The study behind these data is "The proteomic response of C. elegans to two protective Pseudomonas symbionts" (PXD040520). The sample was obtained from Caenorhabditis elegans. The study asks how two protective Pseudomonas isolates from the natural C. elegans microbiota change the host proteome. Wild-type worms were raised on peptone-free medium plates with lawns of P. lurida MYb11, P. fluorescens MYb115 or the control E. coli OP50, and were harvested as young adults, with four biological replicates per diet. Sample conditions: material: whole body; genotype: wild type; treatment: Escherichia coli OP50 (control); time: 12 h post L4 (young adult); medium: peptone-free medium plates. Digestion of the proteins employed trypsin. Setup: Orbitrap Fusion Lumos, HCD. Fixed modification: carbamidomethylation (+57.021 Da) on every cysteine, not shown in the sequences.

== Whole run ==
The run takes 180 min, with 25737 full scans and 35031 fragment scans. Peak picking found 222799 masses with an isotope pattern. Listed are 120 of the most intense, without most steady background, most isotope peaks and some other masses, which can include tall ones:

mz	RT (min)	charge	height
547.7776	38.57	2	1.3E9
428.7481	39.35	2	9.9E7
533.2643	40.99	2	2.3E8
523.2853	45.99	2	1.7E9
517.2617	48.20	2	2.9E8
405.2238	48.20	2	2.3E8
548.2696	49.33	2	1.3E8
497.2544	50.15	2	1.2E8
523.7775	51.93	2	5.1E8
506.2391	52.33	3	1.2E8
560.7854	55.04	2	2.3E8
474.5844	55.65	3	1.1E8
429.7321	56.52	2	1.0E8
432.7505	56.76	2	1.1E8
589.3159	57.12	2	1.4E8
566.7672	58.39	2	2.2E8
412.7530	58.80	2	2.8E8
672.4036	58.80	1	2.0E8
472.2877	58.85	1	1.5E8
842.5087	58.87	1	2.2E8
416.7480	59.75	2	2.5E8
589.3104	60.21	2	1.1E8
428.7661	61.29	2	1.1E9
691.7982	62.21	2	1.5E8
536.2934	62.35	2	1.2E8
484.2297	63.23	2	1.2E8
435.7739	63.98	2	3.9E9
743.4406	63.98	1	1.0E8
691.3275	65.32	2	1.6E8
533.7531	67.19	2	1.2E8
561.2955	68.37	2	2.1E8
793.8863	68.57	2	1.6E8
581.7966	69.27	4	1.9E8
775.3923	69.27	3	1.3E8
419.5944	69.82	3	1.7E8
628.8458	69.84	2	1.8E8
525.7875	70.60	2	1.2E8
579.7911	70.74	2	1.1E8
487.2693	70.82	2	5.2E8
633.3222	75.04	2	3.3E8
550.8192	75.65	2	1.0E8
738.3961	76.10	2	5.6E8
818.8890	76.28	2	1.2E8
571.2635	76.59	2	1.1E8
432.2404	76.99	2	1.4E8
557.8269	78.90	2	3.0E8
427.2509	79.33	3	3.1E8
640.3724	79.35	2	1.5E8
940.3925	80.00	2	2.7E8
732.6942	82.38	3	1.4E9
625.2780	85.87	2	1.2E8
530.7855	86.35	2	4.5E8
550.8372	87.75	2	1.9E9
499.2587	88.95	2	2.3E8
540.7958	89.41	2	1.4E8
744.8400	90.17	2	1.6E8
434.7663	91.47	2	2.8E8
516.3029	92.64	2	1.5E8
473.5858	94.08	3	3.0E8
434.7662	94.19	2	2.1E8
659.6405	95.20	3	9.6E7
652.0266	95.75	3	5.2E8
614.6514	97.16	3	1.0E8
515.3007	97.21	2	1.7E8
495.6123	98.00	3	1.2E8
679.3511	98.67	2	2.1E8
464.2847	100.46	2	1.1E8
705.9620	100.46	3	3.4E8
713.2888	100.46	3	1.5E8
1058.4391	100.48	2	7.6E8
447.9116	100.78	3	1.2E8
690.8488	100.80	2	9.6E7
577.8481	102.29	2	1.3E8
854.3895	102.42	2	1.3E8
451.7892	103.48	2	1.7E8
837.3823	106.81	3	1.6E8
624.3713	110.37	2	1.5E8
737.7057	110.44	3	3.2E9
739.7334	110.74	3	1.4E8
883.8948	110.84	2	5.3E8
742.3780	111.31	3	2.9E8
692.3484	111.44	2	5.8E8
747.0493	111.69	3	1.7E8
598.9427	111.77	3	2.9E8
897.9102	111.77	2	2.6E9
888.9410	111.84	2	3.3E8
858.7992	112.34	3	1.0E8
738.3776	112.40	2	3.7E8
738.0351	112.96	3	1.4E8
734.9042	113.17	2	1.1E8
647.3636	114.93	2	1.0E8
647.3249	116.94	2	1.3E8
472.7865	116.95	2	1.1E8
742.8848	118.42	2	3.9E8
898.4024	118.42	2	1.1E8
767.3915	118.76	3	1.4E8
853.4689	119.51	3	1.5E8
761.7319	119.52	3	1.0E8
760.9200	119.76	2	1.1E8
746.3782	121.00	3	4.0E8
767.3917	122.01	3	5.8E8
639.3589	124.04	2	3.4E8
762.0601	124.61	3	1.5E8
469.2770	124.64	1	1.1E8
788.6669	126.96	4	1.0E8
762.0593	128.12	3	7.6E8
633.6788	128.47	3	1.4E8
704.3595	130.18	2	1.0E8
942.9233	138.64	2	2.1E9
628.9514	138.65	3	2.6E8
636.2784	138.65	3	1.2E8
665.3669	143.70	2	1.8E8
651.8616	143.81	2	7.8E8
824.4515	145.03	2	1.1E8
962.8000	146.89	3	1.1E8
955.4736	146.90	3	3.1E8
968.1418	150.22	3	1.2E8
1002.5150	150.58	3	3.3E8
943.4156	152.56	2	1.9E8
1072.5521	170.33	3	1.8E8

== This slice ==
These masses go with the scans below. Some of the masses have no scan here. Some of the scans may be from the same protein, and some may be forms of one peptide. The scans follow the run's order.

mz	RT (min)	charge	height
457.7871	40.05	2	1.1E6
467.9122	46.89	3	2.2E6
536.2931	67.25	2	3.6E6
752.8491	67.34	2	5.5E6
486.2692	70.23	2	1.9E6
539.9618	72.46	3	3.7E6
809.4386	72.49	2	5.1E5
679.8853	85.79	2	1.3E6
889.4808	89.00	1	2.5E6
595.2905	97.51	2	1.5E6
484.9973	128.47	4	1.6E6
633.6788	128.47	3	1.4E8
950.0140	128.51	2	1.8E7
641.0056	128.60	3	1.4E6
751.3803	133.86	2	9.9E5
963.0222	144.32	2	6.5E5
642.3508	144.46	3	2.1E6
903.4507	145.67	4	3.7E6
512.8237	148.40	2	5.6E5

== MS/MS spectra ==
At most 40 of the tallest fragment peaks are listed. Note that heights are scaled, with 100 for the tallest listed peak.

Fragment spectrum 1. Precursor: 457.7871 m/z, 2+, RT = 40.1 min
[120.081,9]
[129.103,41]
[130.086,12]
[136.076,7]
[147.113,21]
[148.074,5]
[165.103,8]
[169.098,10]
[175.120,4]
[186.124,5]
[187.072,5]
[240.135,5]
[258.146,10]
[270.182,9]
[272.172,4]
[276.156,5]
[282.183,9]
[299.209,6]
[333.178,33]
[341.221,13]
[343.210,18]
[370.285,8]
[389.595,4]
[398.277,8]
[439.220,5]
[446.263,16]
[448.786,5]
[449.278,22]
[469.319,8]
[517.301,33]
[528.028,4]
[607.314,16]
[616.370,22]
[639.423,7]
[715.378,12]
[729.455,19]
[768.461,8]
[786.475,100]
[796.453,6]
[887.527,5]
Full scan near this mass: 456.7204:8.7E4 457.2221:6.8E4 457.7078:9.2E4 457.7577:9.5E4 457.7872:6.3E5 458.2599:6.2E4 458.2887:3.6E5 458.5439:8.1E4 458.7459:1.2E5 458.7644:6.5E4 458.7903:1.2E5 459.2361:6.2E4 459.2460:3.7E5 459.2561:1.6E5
Peptide candidates:
#1 KGLVAIGEK (0.99)
From: DUF1513 domain-containing protein (CELE_K09E2.3, Q21392)
Identified fragments: y1-H2O+ at 129.103, y1-NH3+ at 130.086, y1+ at 147.113, b2-NH3+ at 169.098, b2+ at 186.124, GE internal at 187.072, y2-H2O+ at 258.146, GLV internal at 270.182, y2+ at 276.156, b3-NH3+ at 282.183, b3+ at 299.209, y3+ at 333.178, GLVA internal at 341.221, a4+ at 370.285, b4+ at 398.277, y4+ at 446.263, p-H2O++ at 448.786, p-NH3++ at 449.278, b5+ at 469.319, y5+ at 517.301, y6+ at 616.370, b7+ at 639.423, y7+ at 729.455, b8+ at 768.461, y8+ at 786.475

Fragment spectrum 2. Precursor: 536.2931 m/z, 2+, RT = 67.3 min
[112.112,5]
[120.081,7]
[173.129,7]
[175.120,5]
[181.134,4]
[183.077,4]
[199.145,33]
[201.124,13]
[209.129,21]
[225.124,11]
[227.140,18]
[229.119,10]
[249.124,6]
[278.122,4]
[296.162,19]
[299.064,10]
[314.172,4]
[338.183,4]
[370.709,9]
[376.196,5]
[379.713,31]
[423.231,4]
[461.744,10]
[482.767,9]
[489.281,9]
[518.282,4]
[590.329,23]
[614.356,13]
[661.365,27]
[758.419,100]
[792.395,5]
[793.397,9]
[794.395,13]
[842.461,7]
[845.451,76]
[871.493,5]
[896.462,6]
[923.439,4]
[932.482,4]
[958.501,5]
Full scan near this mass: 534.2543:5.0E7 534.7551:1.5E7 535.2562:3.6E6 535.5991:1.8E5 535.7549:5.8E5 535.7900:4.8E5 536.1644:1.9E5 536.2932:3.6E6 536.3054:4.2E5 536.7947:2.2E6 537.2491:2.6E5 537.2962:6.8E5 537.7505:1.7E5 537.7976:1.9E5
Peptide candidates: none found

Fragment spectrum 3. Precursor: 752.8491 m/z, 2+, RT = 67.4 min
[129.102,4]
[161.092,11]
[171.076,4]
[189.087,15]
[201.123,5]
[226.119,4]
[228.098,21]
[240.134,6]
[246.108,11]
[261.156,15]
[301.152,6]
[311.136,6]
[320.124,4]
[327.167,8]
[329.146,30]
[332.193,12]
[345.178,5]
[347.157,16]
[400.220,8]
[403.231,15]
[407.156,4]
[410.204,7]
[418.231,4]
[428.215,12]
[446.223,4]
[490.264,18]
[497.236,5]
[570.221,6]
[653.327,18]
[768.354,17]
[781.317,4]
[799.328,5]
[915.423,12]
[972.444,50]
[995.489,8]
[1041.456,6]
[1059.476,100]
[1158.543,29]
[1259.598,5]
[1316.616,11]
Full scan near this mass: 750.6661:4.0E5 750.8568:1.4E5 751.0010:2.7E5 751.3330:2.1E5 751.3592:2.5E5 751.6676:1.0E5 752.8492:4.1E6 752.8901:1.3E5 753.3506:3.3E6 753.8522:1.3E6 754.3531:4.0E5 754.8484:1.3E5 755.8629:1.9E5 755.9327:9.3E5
Peptide candidates:
#1 TSGTVSGFDYSAANK (0.99)
From: Cytochrome c 2.1 (cyc-2.1, P19974)
Identified fragments: y1-H2O+ at 129.102, a2+ at 161.092, b2-H2O+ at 171.076, b2+ at 189.087, TV internal at 201.123, b3-H2O+ at 228.098, b3+ at 246.108, y2+ at 261.156, GFD internal at 320.124, b4-H2O+ at 329.146, y3+ at 332.193, SGTV internal at 345.178, b4+ at 347.157, y4+ at 403.231, SGFD internal at 407.156, a5+ at 418.231, b5-H2O+ at 428.215, b5+ at 446.223, y5+ at 490.264, y6+ at 653.327, y7+ at 768.354, y8+ at 915.423, y9+ at 972.444, y10-H2O+ at 1041.456, y10+ at 1059.476, y11+ at 1158.543, y12+ at 1259.598, y13+ at 1316.616

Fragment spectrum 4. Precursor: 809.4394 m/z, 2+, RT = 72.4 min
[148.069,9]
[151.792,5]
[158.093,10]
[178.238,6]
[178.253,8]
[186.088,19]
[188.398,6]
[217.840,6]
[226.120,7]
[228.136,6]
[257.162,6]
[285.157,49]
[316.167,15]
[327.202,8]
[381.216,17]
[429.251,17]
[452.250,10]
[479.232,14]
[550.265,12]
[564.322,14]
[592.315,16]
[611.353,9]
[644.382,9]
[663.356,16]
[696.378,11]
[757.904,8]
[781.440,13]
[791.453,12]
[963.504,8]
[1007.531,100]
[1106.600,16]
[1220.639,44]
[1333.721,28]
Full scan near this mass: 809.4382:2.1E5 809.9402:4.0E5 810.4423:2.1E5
Peptide candidates:
#1 NAVINVPEHTGTPLR (0.99)
From: DUF1513 domain-containing protein (CELE_K09E2.3, Q21392)
Identified fragments: a2+ at 158.093, b2+ at 186.088, IN internal at 228.136, a3+ at 257.162, b3+ at 285.157, VIN internal at 327.202, b4-NH3+ at 381.216, b6+ at 611.353, y6+ at 644.382, y7+ at 781.440, y9+ at 1007.531, y10+ at 1106.600, y11+ at 1220.639, y12+ at 1333.721

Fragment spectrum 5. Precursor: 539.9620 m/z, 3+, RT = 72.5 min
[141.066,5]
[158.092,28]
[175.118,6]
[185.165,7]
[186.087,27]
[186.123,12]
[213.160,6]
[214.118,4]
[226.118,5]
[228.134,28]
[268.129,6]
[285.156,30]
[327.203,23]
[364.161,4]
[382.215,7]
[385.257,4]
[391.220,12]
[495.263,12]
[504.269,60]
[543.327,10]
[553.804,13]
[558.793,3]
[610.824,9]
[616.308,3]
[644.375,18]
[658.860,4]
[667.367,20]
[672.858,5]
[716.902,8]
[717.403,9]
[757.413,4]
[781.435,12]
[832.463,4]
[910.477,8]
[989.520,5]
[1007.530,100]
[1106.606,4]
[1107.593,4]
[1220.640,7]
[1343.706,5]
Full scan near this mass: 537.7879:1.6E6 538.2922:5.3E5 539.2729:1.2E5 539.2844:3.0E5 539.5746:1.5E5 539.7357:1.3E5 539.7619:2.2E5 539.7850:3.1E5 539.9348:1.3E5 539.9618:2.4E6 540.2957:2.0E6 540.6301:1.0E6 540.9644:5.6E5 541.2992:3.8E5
The same neutral mass as scan 4, at another charge and at about the same time. Shared peaks include that scan's b2+, b3+, y6+, y7+, y9+, y10+ and y11+.
Peptide candidates:
#1 NAVINVPEHTGTPLR (0.99)
From: DUF1513 domain-containing protein (CELE_K09E2.3, Q21392)
Identified fragments: a2+ at 158.092, y1+ at 175.118, VI-CO internal at 185.165, b2+ at 186.087, NV-CO internal at 186.123, VI internal at 213.160, NV internal at 214.118, IN internal at 228.134, b3-NH3+ at 268.129, b3+ at 285.156, VIN internal at 327.203, PEH internal at 364.161, y7-H2O++ at 382.215, y3+ at 385.257, y7++ at 391.220, y9++ at 504.269, y5+ at 543.327, y10++ at 553.804, y11++ at 610.824, y6+ at 644.375, y12-NH3++ at 658.860, y12++ at 667.367, y13++ at 716.902, y13++ 13C at 717.403, y7+ at 781.435, y8+ at 910.477, y9-H2O+ at 989.520, y9+ at 1007.530, y10+ at 1106.606, y11+ at 1220.640

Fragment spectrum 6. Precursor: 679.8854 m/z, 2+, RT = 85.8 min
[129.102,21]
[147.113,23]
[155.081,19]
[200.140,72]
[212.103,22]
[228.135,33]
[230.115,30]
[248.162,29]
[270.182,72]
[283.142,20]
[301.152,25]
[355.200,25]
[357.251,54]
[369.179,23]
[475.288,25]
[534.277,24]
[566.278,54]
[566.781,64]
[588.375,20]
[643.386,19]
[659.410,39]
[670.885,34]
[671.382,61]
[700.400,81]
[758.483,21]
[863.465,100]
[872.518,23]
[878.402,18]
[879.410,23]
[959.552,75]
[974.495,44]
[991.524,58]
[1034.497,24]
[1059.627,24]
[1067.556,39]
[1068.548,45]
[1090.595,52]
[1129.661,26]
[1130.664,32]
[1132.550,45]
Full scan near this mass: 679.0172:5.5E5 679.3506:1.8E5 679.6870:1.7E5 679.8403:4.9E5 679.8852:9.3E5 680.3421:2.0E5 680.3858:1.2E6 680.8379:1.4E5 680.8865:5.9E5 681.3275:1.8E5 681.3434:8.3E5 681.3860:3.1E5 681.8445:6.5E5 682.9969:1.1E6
Peptide candidates:
#1 QTAVSNVALNLTK (0.99)
From: Probable glycerol-3-phosphate dehydrogenase, mitochondrial (gpdh-3, P90795)
Identified fragments: y1-H2O+ at 129.102, y1+ at 147.113, b2-H2O+ at 212.103, b2+ at 230.115, y2+ at 248.162, b3-H2O+ at 283.142, b3+ at 301.152, y4+ at 475.288, y5+ at 588.375, y6+ at 659.410, p-H2O++ at 670.885, p-NH3++ at 671.382, y7+ at 758.483, y8+ at 872.518, y9+ at 959.552, y11+ at 1129.661, y11+ 13C at 1130.664

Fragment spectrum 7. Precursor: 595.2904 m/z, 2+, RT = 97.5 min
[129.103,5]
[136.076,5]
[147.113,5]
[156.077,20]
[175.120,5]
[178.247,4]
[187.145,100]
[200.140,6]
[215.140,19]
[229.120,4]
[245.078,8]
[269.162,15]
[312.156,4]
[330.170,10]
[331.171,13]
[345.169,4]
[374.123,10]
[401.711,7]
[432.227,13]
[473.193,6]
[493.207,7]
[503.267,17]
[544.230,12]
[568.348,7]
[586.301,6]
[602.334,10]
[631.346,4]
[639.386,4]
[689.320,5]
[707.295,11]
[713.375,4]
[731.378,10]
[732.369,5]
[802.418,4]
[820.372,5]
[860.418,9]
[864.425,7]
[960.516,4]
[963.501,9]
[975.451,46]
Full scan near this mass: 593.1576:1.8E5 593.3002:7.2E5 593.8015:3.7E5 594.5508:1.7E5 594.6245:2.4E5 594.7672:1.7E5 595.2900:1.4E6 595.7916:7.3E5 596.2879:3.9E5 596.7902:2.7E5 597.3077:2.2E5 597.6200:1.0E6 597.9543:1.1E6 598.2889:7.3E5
Peptide candidates:
#1 TLDEEVAYLH (0.99)
From: Adenosylhomocysteinase (ahcy-1, P27604)
Identified fragments: Imm-Y at 136.076, y1+ at 156.077, a2+ at 187.145, b2+ at 215.140, LD internal at 229.120, DE internal at 245.078, y2+ at 269.162, b3-H2O+ at 312.156, b3+ at 330.170, DEE internal at 374.123, y3+ at 432.227, DEEV internal at 473.193, y4+ at 503.267, y5+ at 602.334, y6-H2O+ at 713.375, y6+ at 731.378, y7+ at 860.418, y8+ at 975.451

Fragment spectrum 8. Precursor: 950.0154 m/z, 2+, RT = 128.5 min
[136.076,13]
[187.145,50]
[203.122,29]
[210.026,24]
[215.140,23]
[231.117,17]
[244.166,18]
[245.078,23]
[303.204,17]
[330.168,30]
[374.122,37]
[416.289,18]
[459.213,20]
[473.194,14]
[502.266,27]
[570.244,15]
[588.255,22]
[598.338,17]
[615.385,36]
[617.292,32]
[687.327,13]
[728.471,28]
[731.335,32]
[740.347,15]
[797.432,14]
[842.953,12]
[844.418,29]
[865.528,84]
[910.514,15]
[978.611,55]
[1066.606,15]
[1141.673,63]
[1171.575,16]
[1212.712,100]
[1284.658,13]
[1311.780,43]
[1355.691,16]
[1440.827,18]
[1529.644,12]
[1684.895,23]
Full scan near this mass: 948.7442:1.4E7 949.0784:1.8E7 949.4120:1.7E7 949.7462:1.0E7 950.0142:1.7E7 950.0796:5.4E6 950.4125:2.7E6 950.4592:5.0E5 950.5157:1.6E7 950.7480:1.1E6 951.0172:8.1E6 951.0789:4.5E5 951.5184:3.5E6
Compared with scan 7, this peptide measures about 709.45 Da heavier. Recurring here: scan 7's b2+ and b3+. Shifted by that mass: that scan's y1+ to 865.528 (y8+ here), y2+ to 978.611 (y9+ here), y3+ to 1141.673 (y10+ here), y4+ to 1212.712 (y11+ here), y5+ to 1311.780 (y12+ here).
Peptide candidates:
#1 TLDEEVAYLHLAQLGVK (0.99)
From: Adenosylhomocysteinase (ahcy-1, P27604)
Identified fragments: Imm-Y at 136.076, a2+ at 187.145, b2+ at 215.140, DE internal at 245.078, y3+ at 303.204, b3+ at 330.168, DEE internal at 374.122, y4+ at 416.289, b4+ at 459.213, DEEV internal at 473.194, b5-H2O+ at 570.244, b5+ at 588.255, y6+ at 615.385, b6+ at 687.327, y7+ at 728.471, b7-H2O+ at 740.347, y15++ at 842.953, y8+ at 865.528, y9+ at 978.611, y10+ at 1141.673, b10+ at 1171.575, y11+ at 1212.712, b11+ at 1284.658, y12+ at 1311.780, b12+ at 1355.691, y13+ at 1440.827, y15+ at 1684.895

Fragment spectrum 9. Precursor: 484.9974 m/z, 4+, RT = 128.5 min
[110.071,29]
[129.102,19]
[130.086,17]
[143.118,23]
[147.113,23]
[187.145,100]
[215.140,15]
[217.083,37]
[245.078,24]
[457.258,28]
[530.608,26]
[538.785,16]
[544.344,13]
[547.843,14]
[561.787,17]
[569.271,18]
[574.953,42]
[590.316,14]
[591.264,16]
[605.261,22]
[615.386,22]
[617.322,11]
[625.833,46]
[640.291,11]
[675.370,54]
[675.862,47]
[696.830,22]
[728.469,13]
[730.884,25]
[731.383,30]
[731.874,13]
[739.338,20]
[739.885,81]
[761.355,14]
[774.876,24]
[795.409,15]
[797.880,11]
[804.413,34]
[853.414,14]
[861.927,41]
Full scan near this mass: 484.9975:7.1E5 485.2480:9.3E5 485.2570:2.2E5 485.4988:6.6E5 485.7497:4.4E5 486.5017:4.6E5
Peptide candidates: unidentified

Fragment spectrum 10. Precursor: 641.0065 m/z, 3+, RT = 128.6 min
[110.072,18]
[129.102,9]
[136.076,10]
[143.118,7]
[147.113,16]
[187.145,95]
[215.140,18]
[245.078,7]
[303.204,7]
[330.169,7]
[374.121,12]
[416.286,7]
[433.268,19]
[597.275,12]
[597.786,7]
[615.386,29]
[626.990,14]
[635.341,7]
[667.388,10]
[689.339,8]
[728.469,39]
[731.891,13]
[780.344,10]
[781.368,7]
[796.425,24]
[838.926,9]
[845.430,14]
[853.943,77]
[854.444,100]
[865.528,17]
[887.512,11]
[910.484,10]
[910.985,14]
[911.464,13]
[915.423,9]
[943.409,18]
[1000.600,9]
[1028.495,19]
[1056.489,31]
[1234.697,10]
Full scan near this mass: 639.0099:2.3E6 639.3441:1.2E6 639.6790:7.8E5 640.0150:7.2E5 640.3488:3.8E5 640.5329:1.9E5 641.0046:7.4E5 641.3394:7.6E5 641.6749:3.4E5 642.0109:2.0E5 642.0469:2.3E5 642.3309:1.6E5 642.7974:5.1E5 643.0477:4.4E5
Peptide candidates: not identified

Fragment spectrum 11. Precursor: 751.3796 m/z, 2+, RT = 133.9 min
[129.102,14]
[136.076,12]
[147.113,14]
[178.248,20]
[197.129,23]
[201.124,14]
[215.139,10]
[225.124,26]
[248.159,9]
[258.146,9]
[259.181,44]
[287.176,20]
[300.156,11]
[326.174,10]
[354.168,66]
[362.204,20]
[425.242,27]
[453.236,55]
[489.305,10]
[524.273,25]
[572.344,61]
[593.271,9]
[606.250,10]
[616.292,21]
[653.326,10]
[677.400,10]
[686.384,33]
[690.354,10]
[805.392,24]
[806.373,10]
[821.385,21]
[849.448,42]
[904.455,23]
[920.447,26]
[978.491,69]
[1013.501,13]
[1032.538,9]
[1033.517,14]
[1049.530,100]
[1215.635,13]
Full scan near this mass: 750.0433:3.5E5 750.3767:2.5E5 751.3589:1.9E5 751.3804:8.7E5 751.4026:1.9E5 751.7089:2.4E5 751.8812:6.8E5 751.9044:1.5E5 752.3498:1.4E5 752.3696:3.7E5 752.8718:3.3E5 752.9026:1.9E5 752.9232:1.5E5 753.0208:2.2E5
Peptide candidates:
#1 [Gln->pyro-Glu]-QIEVAEYNPLSQK (0.99)
From: Ammonium transporter AmtB-like domain-containing protein (rhr-1, Q22947)
Identified fragments: y1-H2O+ at 129.102, Imm-Y at 136.076, y1+ at 147.113, a2+ at 197.129, LS internal at 201.124, b2+ at 225.124, y2-NH3+ at 258.146, EVA internal at 300.156, a3+ at 326.174, b3+ at 354.168, y3+ at 362.204, a4+ at 425.242, b4+ at 453.236, b5+ at 524.273, y5+ at 572.344, y6+ at 686.384, y7+ at 849.448, y8+ at 978.491, y9+ at 1049.530

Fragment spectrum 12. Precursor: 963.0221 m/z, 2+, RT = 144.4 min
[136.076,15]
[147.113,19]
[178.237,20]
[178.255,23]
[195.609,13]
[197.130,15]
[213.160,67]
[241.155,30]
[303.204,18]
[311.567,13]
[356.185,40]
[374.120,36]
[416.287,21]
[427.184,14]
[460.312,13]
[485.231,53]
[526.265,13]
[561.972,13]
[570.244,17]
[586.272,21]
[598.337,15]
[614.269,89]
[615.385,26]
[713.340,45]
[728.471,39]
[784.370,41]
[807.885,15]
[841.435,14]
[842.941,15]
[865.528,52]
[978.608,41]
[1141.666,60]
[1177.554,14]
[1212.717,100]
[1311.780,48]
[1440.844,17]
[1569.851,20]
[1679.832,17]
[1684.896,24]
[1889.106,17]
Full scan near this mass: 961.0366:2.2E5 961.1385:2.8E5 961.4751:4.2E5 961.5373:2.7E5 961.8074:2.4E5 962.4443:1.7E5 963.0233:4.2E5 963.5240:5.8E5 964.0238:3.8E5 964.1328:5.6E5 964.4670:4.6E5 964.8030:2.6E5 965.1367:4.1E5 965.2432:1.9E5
Compared with scan 8, the neutral mass is about 26.01 Da heavier. The peaks in common include scan 8's y8+, y9+, y10+, y11+, y12+, y13+, y15+ and y15++. Shifted by that mass: that scan's b2+ to 241.155, b3+ to 356.185, b4+ to 485.231, b5+ to 614.269, b6+ to 713.340.
Peptide candidates:
#1 [Delta:H(2)C(2)]-TLDEEVAYLHLAQLGVK (0.90)
From: Adenosylhomocysteinase (ahcy-1, P27604)
Identified fragments: Imm-Y at 136.076, y1+ at 147.113, a2+ at 213.160, b2+ at 241.155, y3+ at 303.204, b3+ at 356.185, DEE internal at 374.120, y4+ at 416.287, b4+ at 485.231, a5+ at 586.272, y11-NH3++ at 598.337, b5+ at 614.269, y6+ at 615.385, b6+ at 713.340, y7+ at 728.471, b7+ at 784.370, y15++ at 842.941, y8+ at 865.528, y9+ at 978.608, y10+ at 1141.666, y11+ at 1212.717, y12+ at 1311.780, y13+ at 1440.844, y14+ at 1569.851, b15+ at 1679.832, y15+ at 1684.896

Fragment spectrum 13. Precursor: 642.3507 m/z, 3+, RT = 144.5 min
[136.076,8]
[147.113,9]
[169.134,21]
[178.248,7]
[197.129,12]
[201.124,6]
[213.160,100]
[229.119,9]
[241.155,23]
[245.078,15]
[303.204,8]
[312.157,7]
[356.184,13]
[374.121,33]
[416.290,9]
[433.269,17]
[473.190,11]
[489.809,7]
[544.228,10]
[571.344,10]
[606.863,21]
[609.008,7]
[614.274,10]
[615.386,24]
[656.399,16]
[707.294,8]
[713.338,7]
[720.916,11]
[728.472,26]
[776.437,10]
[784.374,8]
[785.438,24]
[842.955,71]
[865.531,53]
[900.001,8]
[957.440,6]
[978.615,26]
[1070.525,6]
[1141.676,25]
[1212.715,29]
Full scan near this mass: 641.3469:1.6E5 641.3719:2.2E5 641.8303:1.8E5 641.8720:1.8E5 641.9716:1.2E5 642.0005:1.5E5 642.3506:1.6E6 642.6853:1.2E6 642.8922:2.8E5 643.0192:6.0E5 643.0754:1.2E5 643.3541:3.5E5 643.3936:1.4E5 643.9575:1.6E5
Same neutral mass as scan 12, at another charge and at about the same time. Shared peaks include scan 12's y4+, y6+, y7+, y8+, y9+, y10+, y11+ and y15++.
Peptide candidates:
#1 [Delta:H(2)C(2)]-TLDEEVAYLHLAQLGVK (0.70)
From: Adenosylhomocysteinase (ahcy-1, P27604), if the peptide is right
Identified fragments: Imm-Y at 136.076, y1+ at 147.113, LD-CO internal at 201.124, a2+ at 213.160, LD internal at 229.119, b2+ at 241.155, DE internal at 245.078, y3+ at 303.204, b3+ at 356.184, DEE internal at 374.121, y4+ at 416.290, y8++ at 433.269, DEEV internal at 473.190, y9++ at 489.809, y10++ at 571.344, y11++ at 606.863, b5+ at 614.274, y6+ at 615.386, y12++ at 656.399, b6+ at 713.338, y13++ at 720.916, y7+ at 728.472, y14-H2O++ at 776.437, b7+ at 784.374, y14++ at 785.438, y15++ at 842.955, y8+ at 865.531, y9+ at 978.615, y10+ at 1141.676, y11+ at 1212.715

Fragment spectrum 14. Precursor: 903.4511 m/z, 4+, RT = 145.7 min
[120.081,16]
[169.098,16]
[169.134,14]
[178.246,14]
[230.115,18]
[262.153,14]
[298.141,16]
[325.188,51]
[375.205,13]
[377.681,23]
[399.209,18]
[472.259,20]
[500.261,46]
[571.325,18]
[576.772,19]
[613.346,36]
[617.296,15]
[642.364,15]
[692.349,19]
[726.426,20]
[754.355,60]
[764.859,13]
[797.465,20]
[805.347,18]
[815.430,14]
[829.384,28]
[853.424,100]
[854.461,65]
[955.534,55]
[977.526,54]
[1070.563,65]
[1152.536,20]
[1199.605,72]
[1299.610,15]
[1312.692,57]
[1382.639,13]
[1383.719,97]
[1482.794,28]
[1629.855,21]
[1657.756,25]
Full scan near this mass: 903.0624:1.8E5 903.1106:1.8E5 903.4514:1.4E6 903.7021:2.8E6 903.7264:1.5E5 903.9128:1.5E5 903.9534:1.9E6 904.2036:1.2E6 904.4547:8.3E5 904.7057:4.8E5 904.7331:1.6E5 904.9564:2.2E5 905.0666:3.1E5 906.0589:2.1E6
Peptide candidates:
#1 PAETAFHVPSDFTQEPVQFVALEDTGAILTHSR (0.99)
From: DUF1513 domain-containing protein (CELE_K09E2.3, Q21392)
Identified fragments: Imm-F at 120.081, b2+ at 169.098, TQ internal at 230.115, y2+ at 262.153, b3+ at 298.141, PVQ internal at 325.188, VQF internal at 375.205, b7++ at 377.681, y3+ at 399.209, PVQF internal at 472.259, y4+ at 500.261, PVQFV internal at 571.325, b11++ at 576.772, y5+ at 613.346, b6+ at 617.296, PVQFVA internal at 642.364, y6+ at 726.426, b7+ at 754.355, b14++ at 764.859, y7+ at 797.465, y15++ at 815.430, b15++ at 829.384, b8+ at 853.424, y9+ at 955.534, y18++ at 977.526, y10+ at 1070.563, b11+ at 1152.536, y11+ at 1199.605, b12+ at 1299.610, y12+ at 1312.692, b13-H2O+ at 1382.639, y13+ at 1383.719, y14+ at 1482.794, y15+ at 1629.855, b15+ at 1657.756

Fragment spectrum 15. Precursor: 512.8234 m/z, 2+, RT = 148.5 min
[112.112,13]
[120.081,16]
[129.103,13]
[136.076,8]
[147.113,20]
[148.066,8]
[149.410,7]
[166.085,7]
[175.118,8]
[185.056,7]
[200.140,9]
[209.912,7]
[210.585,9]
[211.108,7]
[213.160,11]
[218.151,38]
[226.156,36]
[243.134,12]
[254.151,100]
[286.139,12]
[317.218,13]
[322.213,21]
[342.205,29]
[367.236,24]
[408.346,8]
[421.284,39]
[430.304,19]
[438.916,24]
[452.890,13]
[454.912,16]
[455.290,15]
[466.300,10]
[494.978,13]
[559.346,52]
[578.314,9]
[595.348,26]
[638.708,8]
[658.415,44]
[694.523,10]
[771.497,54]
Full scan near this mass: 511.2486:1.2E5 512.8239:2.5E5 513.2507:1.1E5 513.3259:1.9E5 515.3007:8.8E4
Peptide candidates:
#1 [Delta:H(2)C(2)]-LNLVELVAK (0.90)
From: DUF1513 domain-containing protein (CELE_K09E2.3, Q21392)
Identified fragments: a1+ at 112.112, y1-H2O+ at 129.103, y1+ at 147.113, y2-H2O+ at 200.140, LV internal at 213.160, y2+ at 218.151, a2+ at 226.156, EL internal at 243.134, b2+ at 254.151, y3+ at 317.218, LVE internal at 342.205, b3+ at 367.236, y4+ at 430.304, LVEL internal at 455.290, b4+ at 466.300, y5+ at 559.346, b5-NH3+ at 578.314, b5+ at 595.348, y6+ at 658.415, y7+ at 771.497

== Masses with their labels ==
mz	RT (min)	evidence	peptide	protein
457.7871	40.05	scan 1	KGLVAIGEK	DUF1513 domain-containing protein (Q21392)
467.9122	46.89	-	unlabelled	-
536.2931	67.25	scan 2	unlabelled	-
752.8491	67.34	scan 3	TSGTVSGFDYSAANK	cyc-2.1
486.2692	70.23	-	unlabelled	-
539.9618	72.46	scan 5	NAVINVPEHTGTPLR	DUF1513 domain-containing protein (Q21392)
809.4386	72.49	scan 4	NAVINVPEHTGTPLR	DUF1513 domain-containing protein (Q21392)
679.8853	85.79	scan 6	QTAVSNVALNLTK	gpdh-3
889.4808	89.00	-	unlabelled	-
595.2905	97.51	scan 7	TLDEEVAYLH	ahcy-1
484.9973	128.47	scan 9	unlabelled	-
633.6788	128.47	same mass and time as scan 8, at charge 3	TLDEEVAYLHLAQLGVK	ahcy-1
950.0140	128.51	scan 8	TLDEEVAYLHLAQLGVK	ahcy-1
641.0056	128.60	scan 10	unlabelled	-
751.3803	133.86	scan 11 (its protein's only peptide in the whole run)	[Gln->pyro-Glu]-QIEVAEYNPLSQK	rhr-1 (rests on one peptide)
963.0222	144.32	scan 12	[Delta:H(2)C(2)]-TLDEEVAYLHLAQLGVK	ahcy-1
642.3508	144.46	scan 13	[Delta:H(2)C(2)]-TLDEEVAYLHLAQLGVK (uncertain)	ahcy-1, if the peptide is right
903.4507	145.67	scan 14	PAETAFHVPSDFTQEPVQFVALEDTGAILTHSR	DUF1513 domain-containing protein (Q21392)
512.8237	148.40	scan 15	[Delta:H(2)C(2)]-LNLVELVAK	DUF1513 domain-containing protein (Q21392)

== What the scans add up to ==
- Scans 1, 4, 5, 14 and 15: 4 peptides of DUF1513 domain-containing protein (CELE_K09E2.3, Q21392). These scans cover residues 2-43, 172-180 and 184-198 of its 210 residues.
- Scans 7, 8 and 12: 2 peptides of Adenosylhomocysteinase (ahcy-1, P27604). These scans cover residues 394-410 of its 437 residues. Scan 13 may belong here too.